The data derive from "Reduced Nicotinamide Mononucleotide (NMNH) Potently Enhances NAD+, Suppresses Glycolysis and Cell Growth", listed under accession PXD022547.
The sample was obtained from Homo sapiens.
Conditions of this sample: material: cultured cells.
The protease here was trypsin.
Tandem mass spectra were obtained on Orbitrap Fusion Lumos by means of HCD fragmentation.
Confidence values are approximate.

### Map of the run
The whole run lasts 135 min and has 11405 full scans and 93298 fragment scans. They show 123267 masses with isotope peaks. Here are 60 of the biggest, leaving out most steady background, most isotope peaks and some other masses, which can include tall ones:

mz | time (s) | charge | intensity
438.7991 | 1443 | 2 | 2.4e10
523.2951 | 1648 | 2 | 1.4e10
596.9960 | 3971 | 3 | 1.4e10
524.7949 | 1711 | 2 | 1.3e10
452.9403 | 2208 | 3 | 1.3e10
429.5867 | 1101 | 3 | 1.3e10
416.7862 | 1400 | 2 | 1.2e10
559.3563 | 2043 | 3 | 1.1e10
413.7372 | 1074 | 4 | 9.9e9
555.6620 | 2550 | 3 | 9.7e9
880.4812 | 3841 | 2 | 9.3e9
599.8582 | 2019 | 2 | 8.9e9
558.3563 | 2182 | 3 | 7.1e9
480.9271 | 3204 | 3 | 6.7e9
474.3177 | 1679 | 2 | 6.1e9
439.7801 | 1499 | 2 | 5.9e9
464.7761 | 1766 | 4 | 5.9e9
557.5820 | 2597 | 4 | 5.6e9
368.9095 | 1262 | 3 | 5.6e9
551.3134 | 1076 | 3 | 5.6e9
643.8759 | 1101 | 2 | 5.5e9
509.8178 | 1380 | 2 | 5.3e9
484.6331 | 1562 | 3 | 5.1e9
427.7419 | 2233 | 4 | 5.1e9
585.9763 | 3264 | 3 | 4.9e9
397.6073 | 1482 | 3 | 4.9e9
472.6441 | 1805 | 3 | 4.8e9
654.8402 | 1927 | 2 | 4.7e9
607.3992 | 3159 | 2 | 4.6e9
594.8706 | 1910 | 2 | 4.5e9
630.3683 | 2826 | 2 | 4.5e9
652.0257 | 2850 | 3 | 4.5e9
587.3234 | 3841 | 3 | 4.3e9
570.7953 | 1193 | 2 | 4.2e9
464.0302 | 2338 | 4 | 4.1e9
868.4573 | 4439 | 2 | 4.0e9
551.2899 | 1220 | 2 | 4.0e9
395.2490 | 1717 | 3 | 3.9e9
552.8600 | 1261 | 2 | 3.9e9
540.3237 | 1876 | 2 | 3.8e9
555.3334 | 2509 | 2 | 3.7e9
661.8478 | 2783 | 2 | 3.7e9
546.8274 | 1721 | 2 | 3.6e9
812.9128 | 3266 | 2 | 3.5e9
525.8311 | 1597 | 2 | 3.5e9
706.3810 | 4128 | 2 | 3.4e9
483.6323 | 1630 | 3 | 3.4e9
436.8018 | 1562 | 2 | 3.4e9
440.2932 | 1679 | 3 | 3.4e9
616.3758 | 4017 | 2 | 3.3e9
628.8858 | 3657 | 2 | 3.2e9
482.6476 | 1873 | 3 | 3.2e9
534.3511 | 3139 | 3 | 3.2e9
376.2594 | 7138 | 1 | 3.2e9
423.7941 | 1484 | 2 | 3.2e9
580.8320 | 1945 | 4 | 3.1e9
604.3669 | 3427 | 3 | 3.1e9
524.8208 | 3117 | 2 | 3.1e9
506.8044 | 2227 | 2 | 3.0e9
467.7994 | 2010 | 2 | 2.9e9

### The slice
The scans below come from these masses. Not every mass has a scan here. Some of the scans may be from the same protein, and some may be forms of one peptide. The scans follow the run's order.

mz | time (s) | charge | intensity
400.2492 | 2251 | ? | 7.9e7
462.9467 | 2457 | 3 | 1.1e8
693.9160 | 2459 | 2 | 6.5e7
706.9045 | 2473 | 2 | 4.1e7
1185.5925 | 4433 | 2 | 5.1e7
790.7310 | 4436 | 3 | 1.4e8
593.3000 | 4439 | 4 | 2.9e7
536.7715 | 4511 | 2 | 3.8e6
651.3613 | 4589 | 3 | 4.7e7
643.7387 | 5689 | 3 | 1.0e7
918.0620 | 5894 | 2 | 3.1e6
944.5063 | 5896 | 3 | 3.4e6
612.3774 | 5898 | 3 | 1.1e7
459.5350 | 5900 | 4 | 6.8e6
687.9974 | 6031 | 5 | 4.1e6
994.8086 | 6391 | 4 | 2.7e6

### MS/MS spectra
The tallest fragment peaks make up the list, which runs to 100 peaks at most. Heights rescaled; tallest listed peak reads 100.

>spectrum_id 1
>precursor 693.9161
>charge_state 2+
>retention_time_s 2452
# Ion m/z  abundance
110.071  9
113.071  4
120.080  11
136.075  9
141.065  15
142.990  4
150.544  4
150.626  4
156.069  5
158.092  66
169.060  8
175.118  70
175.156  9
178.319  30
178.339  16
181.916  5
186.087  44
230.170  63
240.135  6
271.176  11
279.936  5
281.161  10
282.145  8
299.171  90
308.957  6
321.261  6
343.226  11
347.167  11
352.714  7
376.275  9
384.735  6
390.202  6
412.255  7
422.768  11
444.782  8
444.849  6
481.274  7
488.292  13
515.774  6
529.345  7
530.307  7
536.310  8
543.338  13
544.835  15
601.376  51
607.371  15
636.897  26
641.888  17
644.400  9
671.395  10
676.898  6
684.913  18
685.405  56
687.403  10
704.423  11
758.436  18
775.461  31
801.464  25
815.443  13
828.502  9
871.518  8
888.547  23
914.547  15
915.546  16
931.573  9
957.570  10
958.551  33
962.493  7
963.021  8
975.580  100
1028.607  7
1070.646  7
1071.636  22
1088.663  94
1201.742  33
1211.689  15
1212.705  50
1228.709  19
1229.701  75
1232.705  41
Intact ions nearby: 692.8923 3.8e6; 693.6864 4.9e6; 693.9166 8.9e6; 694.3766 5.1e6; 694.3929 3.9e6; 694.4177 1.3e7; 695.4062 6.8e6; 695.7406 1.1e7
What each peak is: 175.118 -> y1 | 347.167 -> y3 | 704.423 -> y4 | 775.461 -> y5 | 888.547 -> y6 | 444.782 -> y6^2+ | 975.580 -> y7 | 488.292 -> y7^2+ | 1088.663 -> y8 | 544.835 -> y8^2+ | 1201.742 -> y9 | 601.376 -> y9^2+ | 636.897 -> y10^2+ | 186.087 -> b2 | 299.171 -> b3 | 412.255 -> b4 | 1212.705 -> b10 | 687.403 -> y4-NH3 | 758.436 -> y5-NH3 | 871.518 -> y6-NH3 | 957.570 -> y7-H2O | 958.551 -> y7-NH3 | 1070.646 -> y8-H2O | 1071.636 -> y8-NH3 | 169.060 -> b2-NH3 | 281.161 -> b3-H2O | 282.145 -> b3-NH3 | 481.274 -> b5-H2O | 158.092 -> a2 | 271.176 -> a3 | 684.913 -> precursor-H2O^2+ | 685.405 -> precursor-NH3^2+ | 230.170 -> whole tag
Candidates, best first:
- NALLSLAK[TMT6plex]GDR [almost certain]
Source protein: Annexin A1 (ANXA1, P04083)

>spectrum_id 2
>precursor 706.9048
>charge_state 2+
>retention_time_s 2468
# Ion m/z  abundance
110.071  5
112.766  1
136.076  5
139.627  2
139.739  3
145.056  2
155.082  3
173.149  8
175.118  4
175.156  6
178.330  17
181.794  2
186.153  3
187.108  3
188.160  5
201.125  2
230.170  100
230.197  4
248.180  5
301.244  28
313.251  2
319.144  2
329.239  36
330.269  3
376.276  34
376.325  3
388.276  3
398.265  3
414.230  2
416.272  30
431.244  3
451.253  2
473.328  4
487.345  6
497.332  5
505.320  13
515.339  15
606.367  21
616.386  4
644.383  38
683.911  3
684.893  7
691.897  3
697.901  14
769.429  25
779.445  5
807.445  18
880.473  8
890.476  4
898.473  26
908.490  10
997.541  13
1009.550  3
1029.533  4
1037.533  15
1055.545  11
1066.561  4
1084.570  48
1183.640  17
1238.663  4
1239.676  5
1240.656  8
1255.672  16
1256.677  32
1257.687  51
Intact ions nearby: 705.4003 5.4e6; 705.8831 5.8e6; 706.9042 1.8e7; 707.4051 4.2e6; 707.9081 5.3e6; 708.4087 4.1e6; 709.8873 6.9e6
What each peak is: 376.276 -> y1 | 505.320 -> y2 | 606.367 -> y3 | 769.429 -> y4 | 898.473 -> y5 | 997.541 -> y6 | 1084.570 -> y7 | 329.239 -> b1 | 416.272 -> b2 | 515.339 -> b3 | 644.383 -> b4 | 807.445 -> b5 | 908.490 -> b6 | 1037.533 -> b7 | 1066.561 -> y7-H2O | 398.265 -> b2-H2O | 497.332 -> b3-H2O | 890.476 -> b6-H2O | 301.244 -> a1 | 388.276 -> a2 | 487.345 -> a3 | 616.386 -> a4 | 779.445 -> a5 | 697.901 -> precursor-H2O^2+ | 187.108 -> int. SV | 136.076 -> immonium Y | 230.170 -> whole tag
Candidates, best first:
- [TMT6plex]-VSVEYTEK[TMT6plex] [almost certain]
Source protein: Ribosomal RNA small subunit methyltransferase NEP1 (EMG1, Q92979)

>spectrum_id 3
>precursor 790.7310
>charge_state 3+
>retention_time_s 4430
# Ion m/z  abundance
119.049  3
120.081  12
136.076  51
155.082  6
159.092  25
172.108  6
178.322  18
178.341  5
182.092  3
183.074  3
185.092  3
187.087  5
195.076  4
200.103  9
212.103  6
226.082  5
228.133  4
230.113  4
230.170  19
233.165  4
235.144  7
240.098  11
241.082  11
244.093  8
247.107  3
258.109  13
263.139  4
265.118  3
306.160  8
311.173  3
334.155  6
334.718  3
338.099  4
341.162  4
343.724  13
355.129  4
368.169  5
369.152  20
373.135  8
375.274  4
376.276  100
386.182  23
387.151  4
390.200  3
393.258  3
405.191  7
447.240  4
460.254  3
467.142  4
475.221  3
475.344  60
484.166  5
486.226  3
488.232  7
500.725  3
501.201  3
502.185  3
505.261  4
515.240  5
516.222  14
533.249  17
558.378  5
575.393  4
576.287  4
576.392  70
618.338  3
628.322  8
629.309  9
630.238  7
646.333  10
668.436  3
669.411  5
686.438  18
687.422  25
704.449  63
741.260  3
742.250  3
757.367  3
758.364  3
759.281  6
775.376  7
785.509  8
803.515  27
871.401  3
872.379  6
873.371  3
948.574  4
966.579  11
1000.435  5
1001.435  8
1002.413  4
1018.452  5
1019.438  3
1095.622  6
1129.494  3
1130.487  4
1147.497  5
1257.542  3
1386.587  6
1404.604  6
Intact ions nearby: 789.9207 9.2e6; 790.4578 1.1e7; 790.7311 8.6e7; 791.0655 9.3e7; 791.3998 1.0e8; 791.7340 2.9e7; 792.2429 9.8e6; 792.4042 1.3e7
What each peak is: 376.276 -> y1 | 475.344 -> y2 | 576.392 -> y3 | 704.449 -> y4 | 803.515 -> y5 | 966.579 -> y6 | 1095.622 -> y7 | 200.103 -> b2 | 386.182 -> b3 | 533.249 -> b4 | 646.333 -> b5 | 775.376 -> b6 | 1018.452 -> b8 | 1147.497 -> b9 | 1404.604 -> b11 | 558.378 -> y3-H2O | 686.438 -> y4-H2O | 687.422 -> y4-NH3 | 343.724 -> y4-H2O^2+ | 785.509 -> y5-H2O | 393.258 -> y5-H2O^2+ | 948.574 -> y6-H2O | 182.092 -> b2-H2O | 183.074 -> b2-NH3 | 368.169 -> b3-H2O | 369.152 -> b3-NH3 | 515.240 -> b4-H2O | 516.222 -> b4-NH3 | 628.322 -> b5-H2O | 629.309 -> b5-NH3 | 757.367 -> b6-H2O | 871.401 -> b7-H2O | 1001.435 -> b8-NH3 | 1129.494 -> b9-H2O | 1130.487 -> b9-NH3 | 1257.542 -> b10-H2O | 1386.587 -> b11-H2O | 172.108 -> a2 | 618.338 -> a5 | 212.103 -> int. QT-H2O | 226.082 -> int. EN-H2O | 228.133 -> int. VQ | 230.113 -> int. QT | 235.144 -> int. YV-CO | 240.098 -> int. EQ-H2O | 244.093 -> int. EN | 258.109 -> int. EQ | 263.139 -> int. YV | 306.160 -> int. WF-CO | 334.155 -> int. WF | 373.135 -> int. ENE | 387.151 -> int. EEQ | 390.200 -> int. FIE | 405.191 -> int. AWF | 447.240 -> int. WFI | 120.081 -> immonium F | 136.076 -> immonium Y | 159.092 -> immonium W | 230.170 -> whole tag
Candidates, best first:
- QAWFIENEEQEYVQTVK[TMT6plex] [almost certain]
Source protein: Annexin A1 (ANXA1, P04083)

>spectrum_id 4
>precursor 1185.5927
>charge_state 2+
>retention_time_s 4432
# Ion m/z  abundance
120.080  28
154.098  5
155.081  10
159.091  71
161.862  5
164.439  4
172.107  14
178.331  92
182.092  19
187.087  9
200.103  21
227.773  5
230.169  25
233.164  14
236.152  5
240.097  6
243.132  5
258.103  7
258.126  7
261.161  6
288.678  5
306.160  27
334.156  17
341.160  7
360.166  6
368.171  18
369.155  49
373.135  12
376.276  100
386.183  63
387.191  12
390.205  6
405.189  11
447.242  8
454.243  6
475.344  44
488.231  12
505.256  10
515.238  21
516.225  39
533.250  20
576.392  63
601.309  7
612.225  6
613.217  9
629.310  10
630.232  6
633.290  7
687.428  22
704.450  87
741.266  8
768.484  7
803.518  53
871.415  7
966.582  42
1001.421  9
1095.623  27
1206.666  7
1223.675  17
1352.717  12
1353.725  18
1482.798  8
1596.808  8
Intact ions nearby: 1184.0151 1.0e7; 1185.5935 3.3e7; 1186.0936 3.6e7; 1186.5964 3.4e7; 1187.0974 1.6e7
Same neutral mass as scan 3, in a different charge state and at about the same time. Shared peaks include scan 3's b4, y1, y2, y3, y4, y5, y6 and y7.
What each peak is: 376.276 -> y1 | 475.344 -> y2 | 576.392 -> y3 | 704.450 -> y4 | 803.518 -> y5 | 966.582 -> y6 | 1095.623 -> y7 | 1223.675 -> y8 | 1352.717 -> y9 | 200.103 -> b2 | 386.183 -> b3 | 533.250 -> b4 | 687.428 -> y4-NH3 | 1206.666 -> y8-NH3 | 182.092 -> b2-H2O | 368.171 -> b3-H2O | 369.155 -> b3-NH3 | 515.238 -> b4-H2O | 516.225 -> b4-NH3 | 629.310 -> b5-NH3 | 871.415 -> b7-H2O | 172.107 -> a2 | 505.256 -> a4 | 233.164 -> int. FI-CO | 243.132 -> int. IE | 261.161 -> int. FI | 306.160 -> int. WF-CO | 334.156 -> int. WF | 373.135 -> int. ENE | 390.205 -> int. FIE | 405.189 -> int. AWF | 447.242 -> int. WFI | 120.080 -> immonium F | 159.091 -> immonium W | 230.169 -> whole tag | 1353.725 -> y9 isotope
Candidates, best first:
- QAWFIENEEQEYVQTVK[TMT6plex] [almost certain]
Source protein: Annexin A1 (ANXA1, P04083)

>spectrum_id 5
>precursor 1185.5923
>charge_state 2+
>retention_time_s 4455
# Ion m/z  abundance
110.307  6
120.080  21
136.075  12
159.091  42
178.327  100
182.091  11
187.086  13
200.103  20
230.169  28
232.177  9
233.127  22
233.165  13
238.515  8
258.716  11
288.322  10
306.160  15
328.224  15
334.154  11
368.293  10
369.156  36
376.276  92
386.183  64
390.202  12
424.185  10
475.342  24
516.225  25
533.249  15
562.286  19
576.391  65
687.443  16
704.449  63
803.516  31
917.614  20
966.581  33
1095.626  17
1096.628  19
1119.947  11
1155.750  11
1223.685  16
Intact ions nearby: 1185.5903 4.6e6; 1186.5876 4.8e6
Same precursor as scan 4 and at about the same time. Shared peaks include that scan's y1, y2, y3, y4, y5, y6, y7 and y8.
What each peak is: 376.276 -> y1 | 475.342 -> y2 | 576.391 -> y3 | 704.449 -> y4 | 803.516 -> y5 | 966.581 -> y6 | 1095.626 -> y7 | 1223.685 -> y8 | 200.103 -> b2 | 386.183 -> b3 | 533.249 -> b4 | 182.091 -> b2-H2O | 369.156 -> b3-NH3 | 516.225 -> b4-NH3 | 306.160 -> int. WF-CO | 334.154 -> int. WF | 390.202 -> int. FIE | 120.080 -> immonium F | 136.075 -> immonium Y | 159.091 -> immonium W | 230.169 -> whole tag | 1096.628 -> y7 isotope
Candidates, best first:
- QAWFIENEEQEYVQTVK[TMT6plex] [almost certain]
Source protein: Annexin A1 (ANXA1, P04083)

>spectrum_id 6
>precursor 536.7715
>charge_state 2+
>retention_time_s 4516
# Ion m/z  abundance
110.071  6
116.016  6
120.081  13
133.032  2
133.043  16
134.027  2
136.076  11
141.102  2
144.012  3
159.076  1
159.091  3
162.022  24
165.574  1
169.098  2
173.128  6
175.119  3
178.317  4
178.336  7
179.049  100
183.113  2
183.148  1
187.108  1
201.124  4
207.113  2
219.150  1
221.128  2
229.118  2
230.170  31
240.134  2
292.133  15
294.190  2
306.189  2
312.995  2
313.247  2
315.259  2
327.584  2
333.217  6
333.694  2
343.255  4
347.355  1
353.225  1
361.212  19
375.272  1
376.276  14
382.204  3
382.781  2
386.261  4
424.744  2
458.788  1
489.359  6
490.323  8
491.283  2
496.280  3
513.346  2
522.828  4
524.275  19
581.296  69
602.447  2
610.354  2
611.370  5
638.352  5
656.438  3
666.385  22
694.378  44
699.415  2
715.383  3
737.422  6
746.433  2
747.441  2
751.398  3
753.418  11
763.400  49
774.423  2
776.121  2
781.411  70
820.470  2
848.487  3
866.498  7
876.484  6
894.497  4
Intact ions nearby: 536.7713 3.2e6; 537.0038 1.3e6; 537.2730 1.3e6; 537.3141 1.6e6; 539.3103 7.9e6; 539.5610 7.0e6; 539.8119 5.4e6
What each peak is: 179.049 -> y1 | 292.133 -> y2 | 361.212 -> b1 | 524.275 -> b2 | 581.296 -> b3 | 694.378 -> b4 | 781.411 -> b5 | 894.497 -> b6 | 763.400 -> b5-H2O | 876.484 -> b6-H2O | 333.217 -> a1 | 496.280 -> a2 | 666.385 -> a4 | 753.418 -> a5 | 866.498 -> a6 | 173.128 -> int. IS-CO | 183.113 -> int. IS-H2O | 201.124 -> int. IS | 133.043 -> immonium C(cam) | 136.076 -> immonium Y | 230.170 -> whole tag
Candidates, best first:
- [TMT6plex]-MYGISLC[Carbamidomethyl] [almost certain]
Source protein: Annexin A1 (ANXA1, P04083)

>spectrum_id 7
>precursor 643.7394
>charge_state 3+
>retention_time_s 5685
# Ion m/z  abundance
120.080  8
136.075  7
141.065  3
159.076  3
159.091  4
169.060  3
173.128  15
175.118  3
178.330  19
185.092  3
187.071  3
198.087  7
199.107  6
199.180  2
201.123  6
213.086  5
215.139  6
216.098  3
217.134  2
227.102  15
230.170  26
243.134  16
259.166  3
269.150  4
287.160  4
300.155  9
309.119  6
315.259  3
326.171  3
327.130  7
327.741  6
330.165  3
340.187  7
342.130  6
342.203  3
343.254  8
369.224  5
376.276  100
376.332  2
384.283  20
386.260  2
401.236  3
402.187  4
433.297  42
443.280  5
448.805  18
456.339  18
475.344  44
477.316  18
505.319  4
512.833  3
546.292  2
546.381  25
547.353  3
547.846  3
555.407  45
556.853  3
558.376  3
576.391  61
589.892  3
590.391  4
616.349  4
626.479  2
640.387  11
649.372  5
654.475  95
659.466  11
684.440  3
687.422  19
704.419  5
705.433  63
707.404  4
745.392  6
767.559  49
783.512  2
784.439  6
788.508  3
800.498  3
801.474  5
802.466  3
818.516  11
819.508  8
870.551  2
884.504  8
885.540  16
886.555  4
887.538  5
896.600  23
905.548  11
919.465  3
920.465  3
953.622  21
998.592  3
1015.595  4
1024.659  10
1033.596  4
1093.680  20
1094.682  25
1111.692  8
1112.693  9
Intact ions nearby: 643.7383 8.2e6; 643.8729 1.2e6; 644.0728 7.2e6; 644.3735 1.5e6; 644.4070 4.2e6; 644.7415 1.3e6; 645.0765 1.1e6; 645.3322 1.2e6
What each peak is: 376.276 -> y1 | 475.344 -> y2 | 576.391 -> y3 | 705.433 -> y4 | 818.516 -> y5 | 905.548 -> y6 | 343.254 -> b1 | 456.339 -> b2 | 555.407 -> b3 | 654.475 -> b4 | 767.559 -> b5 | 896.600 -> b6 | 953.622 -> b7 | 1024.659 -> b8 | 1111.692 -> b9 | 558.376 -> y3-H2O | 687.422 -> y4-H2O | 887.538 -> y6-H2O | 1015.595 -> y8-H2O | 1093.680 -> b9-H2O | 315.259 -> a1 | 626.479 -> a4 | 141.065 -> int. AS-H2O | 159.076 -> int. AS | 169.060 -> int. EG-H2O | 173.128 -> int. SL-CO | 187.071 -> int. EG | 198.087 -> int. GAS-H2O | 201.123 -> int. SL | 215.139 -> int. LE-CO | 216.098 -> int. GAS | 243.134 -> int. LE | 300.155 -> int. LEG | 330.165 -> int. SLE | 342.203 -> int. VLE | 230.170 -> whole tag | 1094.682 -> b9-H2O isotope | 1112.693 -> b9 isotope
Candidates, best first:
- [TMT6plex]-LIVVLEGASLETVK[TMT6plex] [almost certain]
Source protein: Ribosomal RNA small subunit methyltransferase NEP1 (EMG1, Q92979)

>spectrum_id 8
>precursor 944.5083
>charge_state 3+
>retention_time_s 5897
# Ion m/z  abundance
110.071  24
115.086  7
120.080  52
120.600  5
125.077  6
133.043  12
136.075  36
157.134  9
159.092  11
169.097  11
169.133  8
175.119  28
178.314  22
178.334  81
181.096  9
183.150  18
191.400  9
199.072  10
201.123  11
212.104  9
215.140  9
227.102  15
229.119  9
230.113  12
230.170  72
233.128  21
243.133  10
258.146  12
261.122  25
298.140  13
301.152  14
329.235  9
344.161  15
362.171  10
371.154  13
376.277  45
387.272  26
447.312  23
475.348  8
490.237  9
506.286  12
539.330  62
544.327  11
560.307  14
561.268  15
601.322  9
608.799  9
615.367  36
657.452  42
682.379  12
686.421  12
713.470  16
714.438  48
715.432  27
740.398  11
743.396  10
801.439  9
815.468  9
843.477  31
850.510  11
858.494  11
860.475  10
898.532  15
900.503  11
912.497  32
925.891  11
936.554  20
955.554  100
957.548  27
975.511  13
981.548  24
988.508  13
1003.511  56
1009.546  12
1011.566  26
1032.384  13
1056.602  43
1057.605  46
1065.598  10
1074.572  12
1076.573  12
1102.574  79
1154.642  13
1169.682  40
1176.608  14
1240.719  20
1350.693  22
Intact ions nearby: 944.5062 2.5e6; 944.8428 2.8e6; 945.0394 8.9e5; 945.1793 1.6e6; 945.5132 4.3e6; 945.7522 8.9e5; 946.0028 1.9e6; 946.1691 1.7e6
What each peak is: 175.119 -> y1 | 387.272 -> y3 | 686.421 -> y6 | 858.494 -> y8 | 955.554 -> y9 | 1056.602 -> y10 | 1169.682 -> y11 | 1240.719 -> y12 | 544.327 -> b3 | 615.367 -> b4 | 714.438 -> b5 | 843.477 -> b6 | 1003.511 -> b7 | 1102.574 -> b8 | 975.511 -> a7 | 1074.572 -> a8 | 258.146 -> int. SAV | 301.152 -> int. TQA | 344.161 -> int. PYT-H2O | 362.171 -> int. PYT | 561.268 -> int. PYTQA | 133.043 -> immonium C(cam) | 136.075 -> immonium Y | 230.170 -> whole tag | 1057.605 -> y10 isotope
Candidates, best first:
- [TMT6plex]-LNSAVEC[Carbamidomethyl]VPYTQALTPATALDLVR [almost certain]
Source protein: Adenylyltransferase and sulfurtransferase MOCS3 (MOCS3, O95396)

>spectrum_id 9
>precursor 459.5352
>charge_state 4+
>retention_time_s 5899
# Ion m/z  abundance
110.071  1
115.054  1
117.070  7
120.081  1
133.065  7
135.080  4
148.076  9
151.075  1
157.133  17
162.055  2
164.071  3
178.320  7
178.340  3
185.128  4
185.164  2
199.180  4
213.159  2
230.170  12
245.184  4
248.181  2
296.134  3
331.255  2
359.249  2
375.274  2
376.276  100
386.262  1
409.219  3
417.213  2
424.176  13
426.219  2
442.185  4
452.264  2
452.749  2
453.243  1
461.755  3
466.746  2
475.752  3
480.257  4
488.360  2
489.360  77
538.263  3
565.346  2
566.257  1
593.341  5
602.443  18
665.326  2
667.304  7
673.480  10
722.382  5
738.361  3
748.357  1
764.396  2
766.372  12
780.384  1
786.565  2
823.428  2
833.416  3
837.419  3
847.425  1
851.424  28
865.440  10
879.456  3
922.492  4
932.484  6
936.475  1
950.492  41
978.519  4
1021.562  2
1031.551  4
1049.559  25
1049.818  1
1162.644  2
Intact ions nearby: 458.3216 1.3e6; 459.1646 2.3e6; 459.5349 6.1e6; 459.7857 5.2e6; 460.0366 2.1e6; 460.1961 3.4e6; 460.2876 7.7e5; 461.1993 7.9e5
What each peak is: 376.276 -> y1 | 489.360 -> y2 | 245.184 -> y2^2+ | 602.443 -> y3 | 673.480 -> y4 | 786.565 -> y5 | 185.128 -> b2 | 480.257 -> b5 | 593.341 -> b6 | 722.382 -> b7 | 851.424 -> b8 | 426.219 -> b8^2+ | 950.492 -> b9 | 475.752 -> b9^2+ | 1049.559 -> b10 | 1162.644 -> b11 | 359.249 -> y1-NH3 | 833.416 -> b8-H2O | 417.213 -> b8-H2O^2+ | 932.484 -> b9-H2O | 466.746 -> b9-H2O^2+ | 1031.551 -> b10-H2O | 157.133 -> a2 | 452.264 -> a5 | 565.346 -> a6 | 823.428 -> a8 | 1021.562 -> a10 | 185.164 -> int. VL-CO | 213.159 -> int. VL | 296.134 -> int. TGH | 409.219 -> int. LTGH | 110.071 -> immonium H | 230.170 -> whole tag
Candidates, best first:
- ALTGHLEEVVLALLK[TMT6plex] [almost certain]
Source protein: Annexin A1 (ANXA1, P04083)

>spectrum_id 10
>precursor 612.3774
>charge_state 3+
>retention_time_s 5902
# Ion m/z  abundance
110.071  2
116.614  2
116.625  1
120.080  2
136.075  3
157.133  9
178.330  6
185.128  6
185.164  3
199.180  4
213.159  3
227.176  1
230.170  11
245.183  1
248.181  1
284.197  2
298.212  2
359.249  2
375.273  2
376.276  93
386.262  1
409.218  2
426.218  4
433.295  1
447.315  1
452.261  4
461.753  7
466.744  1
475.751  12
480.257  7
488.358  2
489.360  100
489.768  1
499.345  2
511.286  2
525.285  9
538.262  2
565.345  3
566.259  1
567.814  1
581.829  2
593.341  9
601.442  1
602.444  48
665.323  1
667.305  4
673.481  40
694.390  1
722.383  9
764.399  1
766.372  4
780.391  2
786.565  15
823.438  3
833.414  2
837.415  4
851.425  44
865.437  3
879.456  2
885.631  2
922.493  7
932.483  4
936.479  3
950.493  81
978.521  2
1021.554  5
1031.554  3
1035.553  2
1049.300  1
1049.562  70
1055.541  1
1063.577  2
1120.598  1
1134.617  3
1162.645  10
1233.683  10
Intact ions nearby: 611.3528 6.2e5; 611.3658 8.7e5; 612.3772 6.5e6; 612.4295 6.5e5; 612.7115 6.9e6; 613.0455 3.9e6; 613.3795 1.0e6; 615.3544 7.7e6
Same neutral mass as scan 9, at another charge and at about the same time. Shared peaks include scan 9's b10, b11, y1, y2, y2^2+, y3, y4 and y5.
What each peak is: 376.276 -> y1 | 489.360 -> y2 | 245.183 -> y2^2+ | 602.444 -> y3 | 673.481 -> y4 | 786.565 -> y5 | 885.631 -> y6 | 185.128 -> b2 | 480.257 -> b5 | 593.341 -> b6 | 722.383 -> b7 | 851.425 -> b8 | 426.218 -> b8^2+ | 950.493 -> b9 | 475.751 -> b9^2+ | 1049.562 -> b10 | 525.285 -> b10^2+ | 1162.645 -> b11 | 581.829 -> b11^2+ | 1233.683 -> b12 | 359.249 -> y1-NH3 | 833.414 -> b8-H2O | 932.483 -> b9-H2O | 466.744 -> b9-H2O^2+ | 1031.554 -> b10-H2O | 157.133 -> a2 | 452.261 -> a5 | 565.345 -> a6 | 694.390 -> a7 | 922.493 -> a9 | 185.164 -> int. VL-CO | 199.180 -> int. LL-CO | 213.159 -> int. VL | 227.176 -> int. LL | 284.197 -> int. VLA | 298.212 -> int. LAL | 409.218 -> int. LTGH | 110.071 -> immonium H | 230.170 -> whole tag
Candidates, best first:
- ALTGHLEEVVLALLK[TMT6plex] [almost certain]
Source protein: Annexin A1 (ANXA1, P04083)

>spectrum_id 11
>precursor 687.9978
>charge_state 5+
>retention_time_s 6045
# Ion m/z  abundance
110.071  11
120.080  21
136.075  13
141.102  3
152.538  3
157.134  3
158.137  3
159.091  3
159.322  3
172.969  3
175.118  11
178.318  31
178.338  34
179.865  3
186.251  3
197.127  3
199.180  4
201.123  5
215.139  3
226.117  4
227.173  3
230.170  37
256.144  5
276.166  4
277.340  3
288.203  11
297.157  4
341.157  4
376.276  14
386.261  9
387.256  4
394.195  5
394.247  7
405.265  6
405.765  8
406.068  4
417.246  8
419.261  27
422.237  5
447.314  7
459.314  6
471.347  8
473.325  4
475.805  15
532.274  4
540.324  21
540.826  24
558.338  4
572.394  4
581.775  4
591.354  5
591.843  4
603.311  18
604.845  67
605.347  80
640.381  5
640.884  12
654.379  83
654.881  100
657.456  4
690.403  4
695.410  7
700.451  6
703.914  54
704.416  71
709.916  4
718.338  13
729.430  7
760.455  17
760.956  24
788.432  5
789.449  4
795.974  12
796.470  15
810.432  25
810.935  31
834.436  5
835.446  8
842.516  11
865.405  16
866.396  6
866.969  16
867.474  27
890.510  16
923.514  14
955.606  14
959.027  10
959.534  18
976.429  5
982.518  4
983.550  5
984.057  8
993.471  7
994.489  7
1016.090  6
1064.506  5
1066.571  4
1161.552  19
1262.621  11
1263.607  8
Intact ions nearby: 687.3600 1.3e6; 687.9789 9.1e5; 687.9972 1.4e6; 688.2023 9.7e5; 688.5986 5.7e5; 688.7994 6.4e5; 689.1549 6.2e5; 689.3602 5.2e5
What each peak is: 175.118 -> y1 | 288.203 -> y2 | 417.246 -> y3 | 532.274 -> y4 | 603.311 -> y5 | 718.338 -> y6 | 865.405 -> y7 | 993.471 -> y8 | 1064.506 -> y9 | 1161.552 -> y10 | 810.432 -> y12^2+ | 866.969 -> y13^2+ | 923.514 -> y14^2+ | 959.027 -> y15^2+ | 700.451 -> b5 | 419.261 -> b6^2+ | 475.805 -> b7^2+ | 540.324 -> b8^2+ | 604.845 -> b9^2+ | 654.379 -> b10^2+ | 703.914 -> b11^2+ | 760.455 -> b12^2+ | 795.974 -> b13^2+ | 976.429 -> y8-NH3 | 297.157 -> int. PAQ | 572.394 -> int. LK[TMT6plex]T | 110.071 -> immonium H | 120.080 -> immonium F | 230.170 -> whole tag | 540.826 -> b8^2+ isotope | 605.347 -> b9^2+ isotope | 654.881 -> b10^2+ isotope | 704.416 -> b11^2+ isotope | 760.956 -> b12^2+ isotope | 796.470 -> b13^2+ isotope | 810.935 -> y12^2+ isotope | 867.474 -> y13^2+ isotope | 959.534 -> y15^2+ isotope
Candidates, best first:
- [TMT6plex]-KALTGHLEEVVLALLK[TMT6plex]TPAQFDADELR [highly likely]
- K[TMT6plex]ALTGHLEEVVLALLK[TMT6plex]TPAQFDADELR [less likely]
Localization is not certain.
Source protein: Annexin A1 (ANXA1, P04083)

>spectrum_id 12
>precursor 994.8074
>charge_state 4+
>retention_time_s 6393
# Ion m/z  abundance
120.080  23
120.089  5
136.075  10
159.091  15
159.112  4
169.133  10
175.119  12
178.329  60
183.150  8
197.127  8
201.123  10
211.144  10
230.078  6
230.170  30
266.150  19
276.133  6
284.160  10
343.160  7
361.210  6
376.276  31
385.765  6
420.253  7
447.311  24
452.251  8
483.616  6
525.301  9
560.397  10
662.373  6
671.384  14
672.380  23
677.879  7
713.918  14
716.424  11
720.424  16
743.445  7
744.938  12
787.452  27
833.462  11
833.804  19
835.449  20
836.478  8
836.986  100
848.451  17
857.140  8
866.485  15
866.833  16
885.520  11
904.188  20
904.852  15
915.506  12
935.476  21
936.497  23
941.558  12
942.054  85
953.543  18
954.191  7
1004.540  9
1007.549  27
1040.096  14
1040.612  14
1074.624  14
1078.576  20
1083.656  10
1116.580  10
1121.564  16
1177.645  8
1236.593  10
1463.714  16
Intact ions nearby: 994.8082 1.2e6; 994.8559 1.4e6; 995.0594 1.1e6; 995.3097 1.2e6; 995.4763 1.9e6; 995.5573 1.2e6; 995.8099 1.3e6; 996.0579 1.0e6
What each peak is: nothing assigned
Candidates, best first: none found

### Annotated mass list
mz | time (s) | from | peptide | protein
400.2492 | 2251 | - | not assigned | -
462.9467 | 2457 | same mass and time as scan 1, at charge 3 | NALLSLAK[TMT6plex]GDR | ANXA1
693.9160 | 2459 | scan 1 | NALLSLAK[TMT6plex]GDR | ANXA1
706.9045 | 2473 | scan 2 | [TMT6plex]-VSVEYTEK[TMT6plex] | EMG1
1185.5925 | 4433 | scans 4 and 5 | QAWFIENEEQEYVQTVK[TMT6plex] | ANXA1
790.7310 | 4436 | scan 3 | QAWFIENEEQEYVQTVK[TMT6plex] | ANXA1
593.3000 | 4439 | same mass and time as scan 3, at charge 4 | QAWFIENEEQEYVQTVK[TMT6plex] | ANXA1
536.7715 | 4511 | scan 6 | [TMT6plex]-MYGISLC[Carbamidomethyl] | ANXA1
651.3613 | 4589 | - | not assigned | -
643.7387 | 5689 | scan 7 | [TMT6plex]-LIVVLEGASLETVK[TMT6plex] | EMG1
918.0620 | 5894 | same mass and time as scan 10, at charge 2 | ALTGHLEEVVLALLK[TMT6plex] | ANXA1
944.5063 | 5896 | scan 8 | [TMT6plex]-LNSAVEC[Carbamidomethyl]VPYTQALTPATALDLVR | MOCS3
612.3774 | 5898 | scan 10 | ALTGHLEEVVLALLK[TMT6plex] | ANXA1
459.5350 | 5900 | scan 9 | ALTGHLEEVVLALLK[TMT6plex] | ANXA1
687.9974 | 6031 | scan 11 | [TMT6plex]-KALTGHLEEVVLALLK[TMT6plex]TPAQFDADELR (site uncertain) | ANXA1
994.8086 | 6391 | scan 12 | not assigned | -

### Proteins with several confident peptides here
- Scans 1, 3, 4, 5, 6, 9, 10 and 11: 5 peptides of Annexin A1 (ANXA1, P04083). These scans cover residues 10-26, 98-124, 178-188 and 318-324 of its 346 residues.
- Scans 2 and 7: 2 peptides of Ribosomal RNA small subunit methyltransferase NEP1 (EMG1, Q92979). These scans cover residues 43-56 and 208-215 of its 244 residues.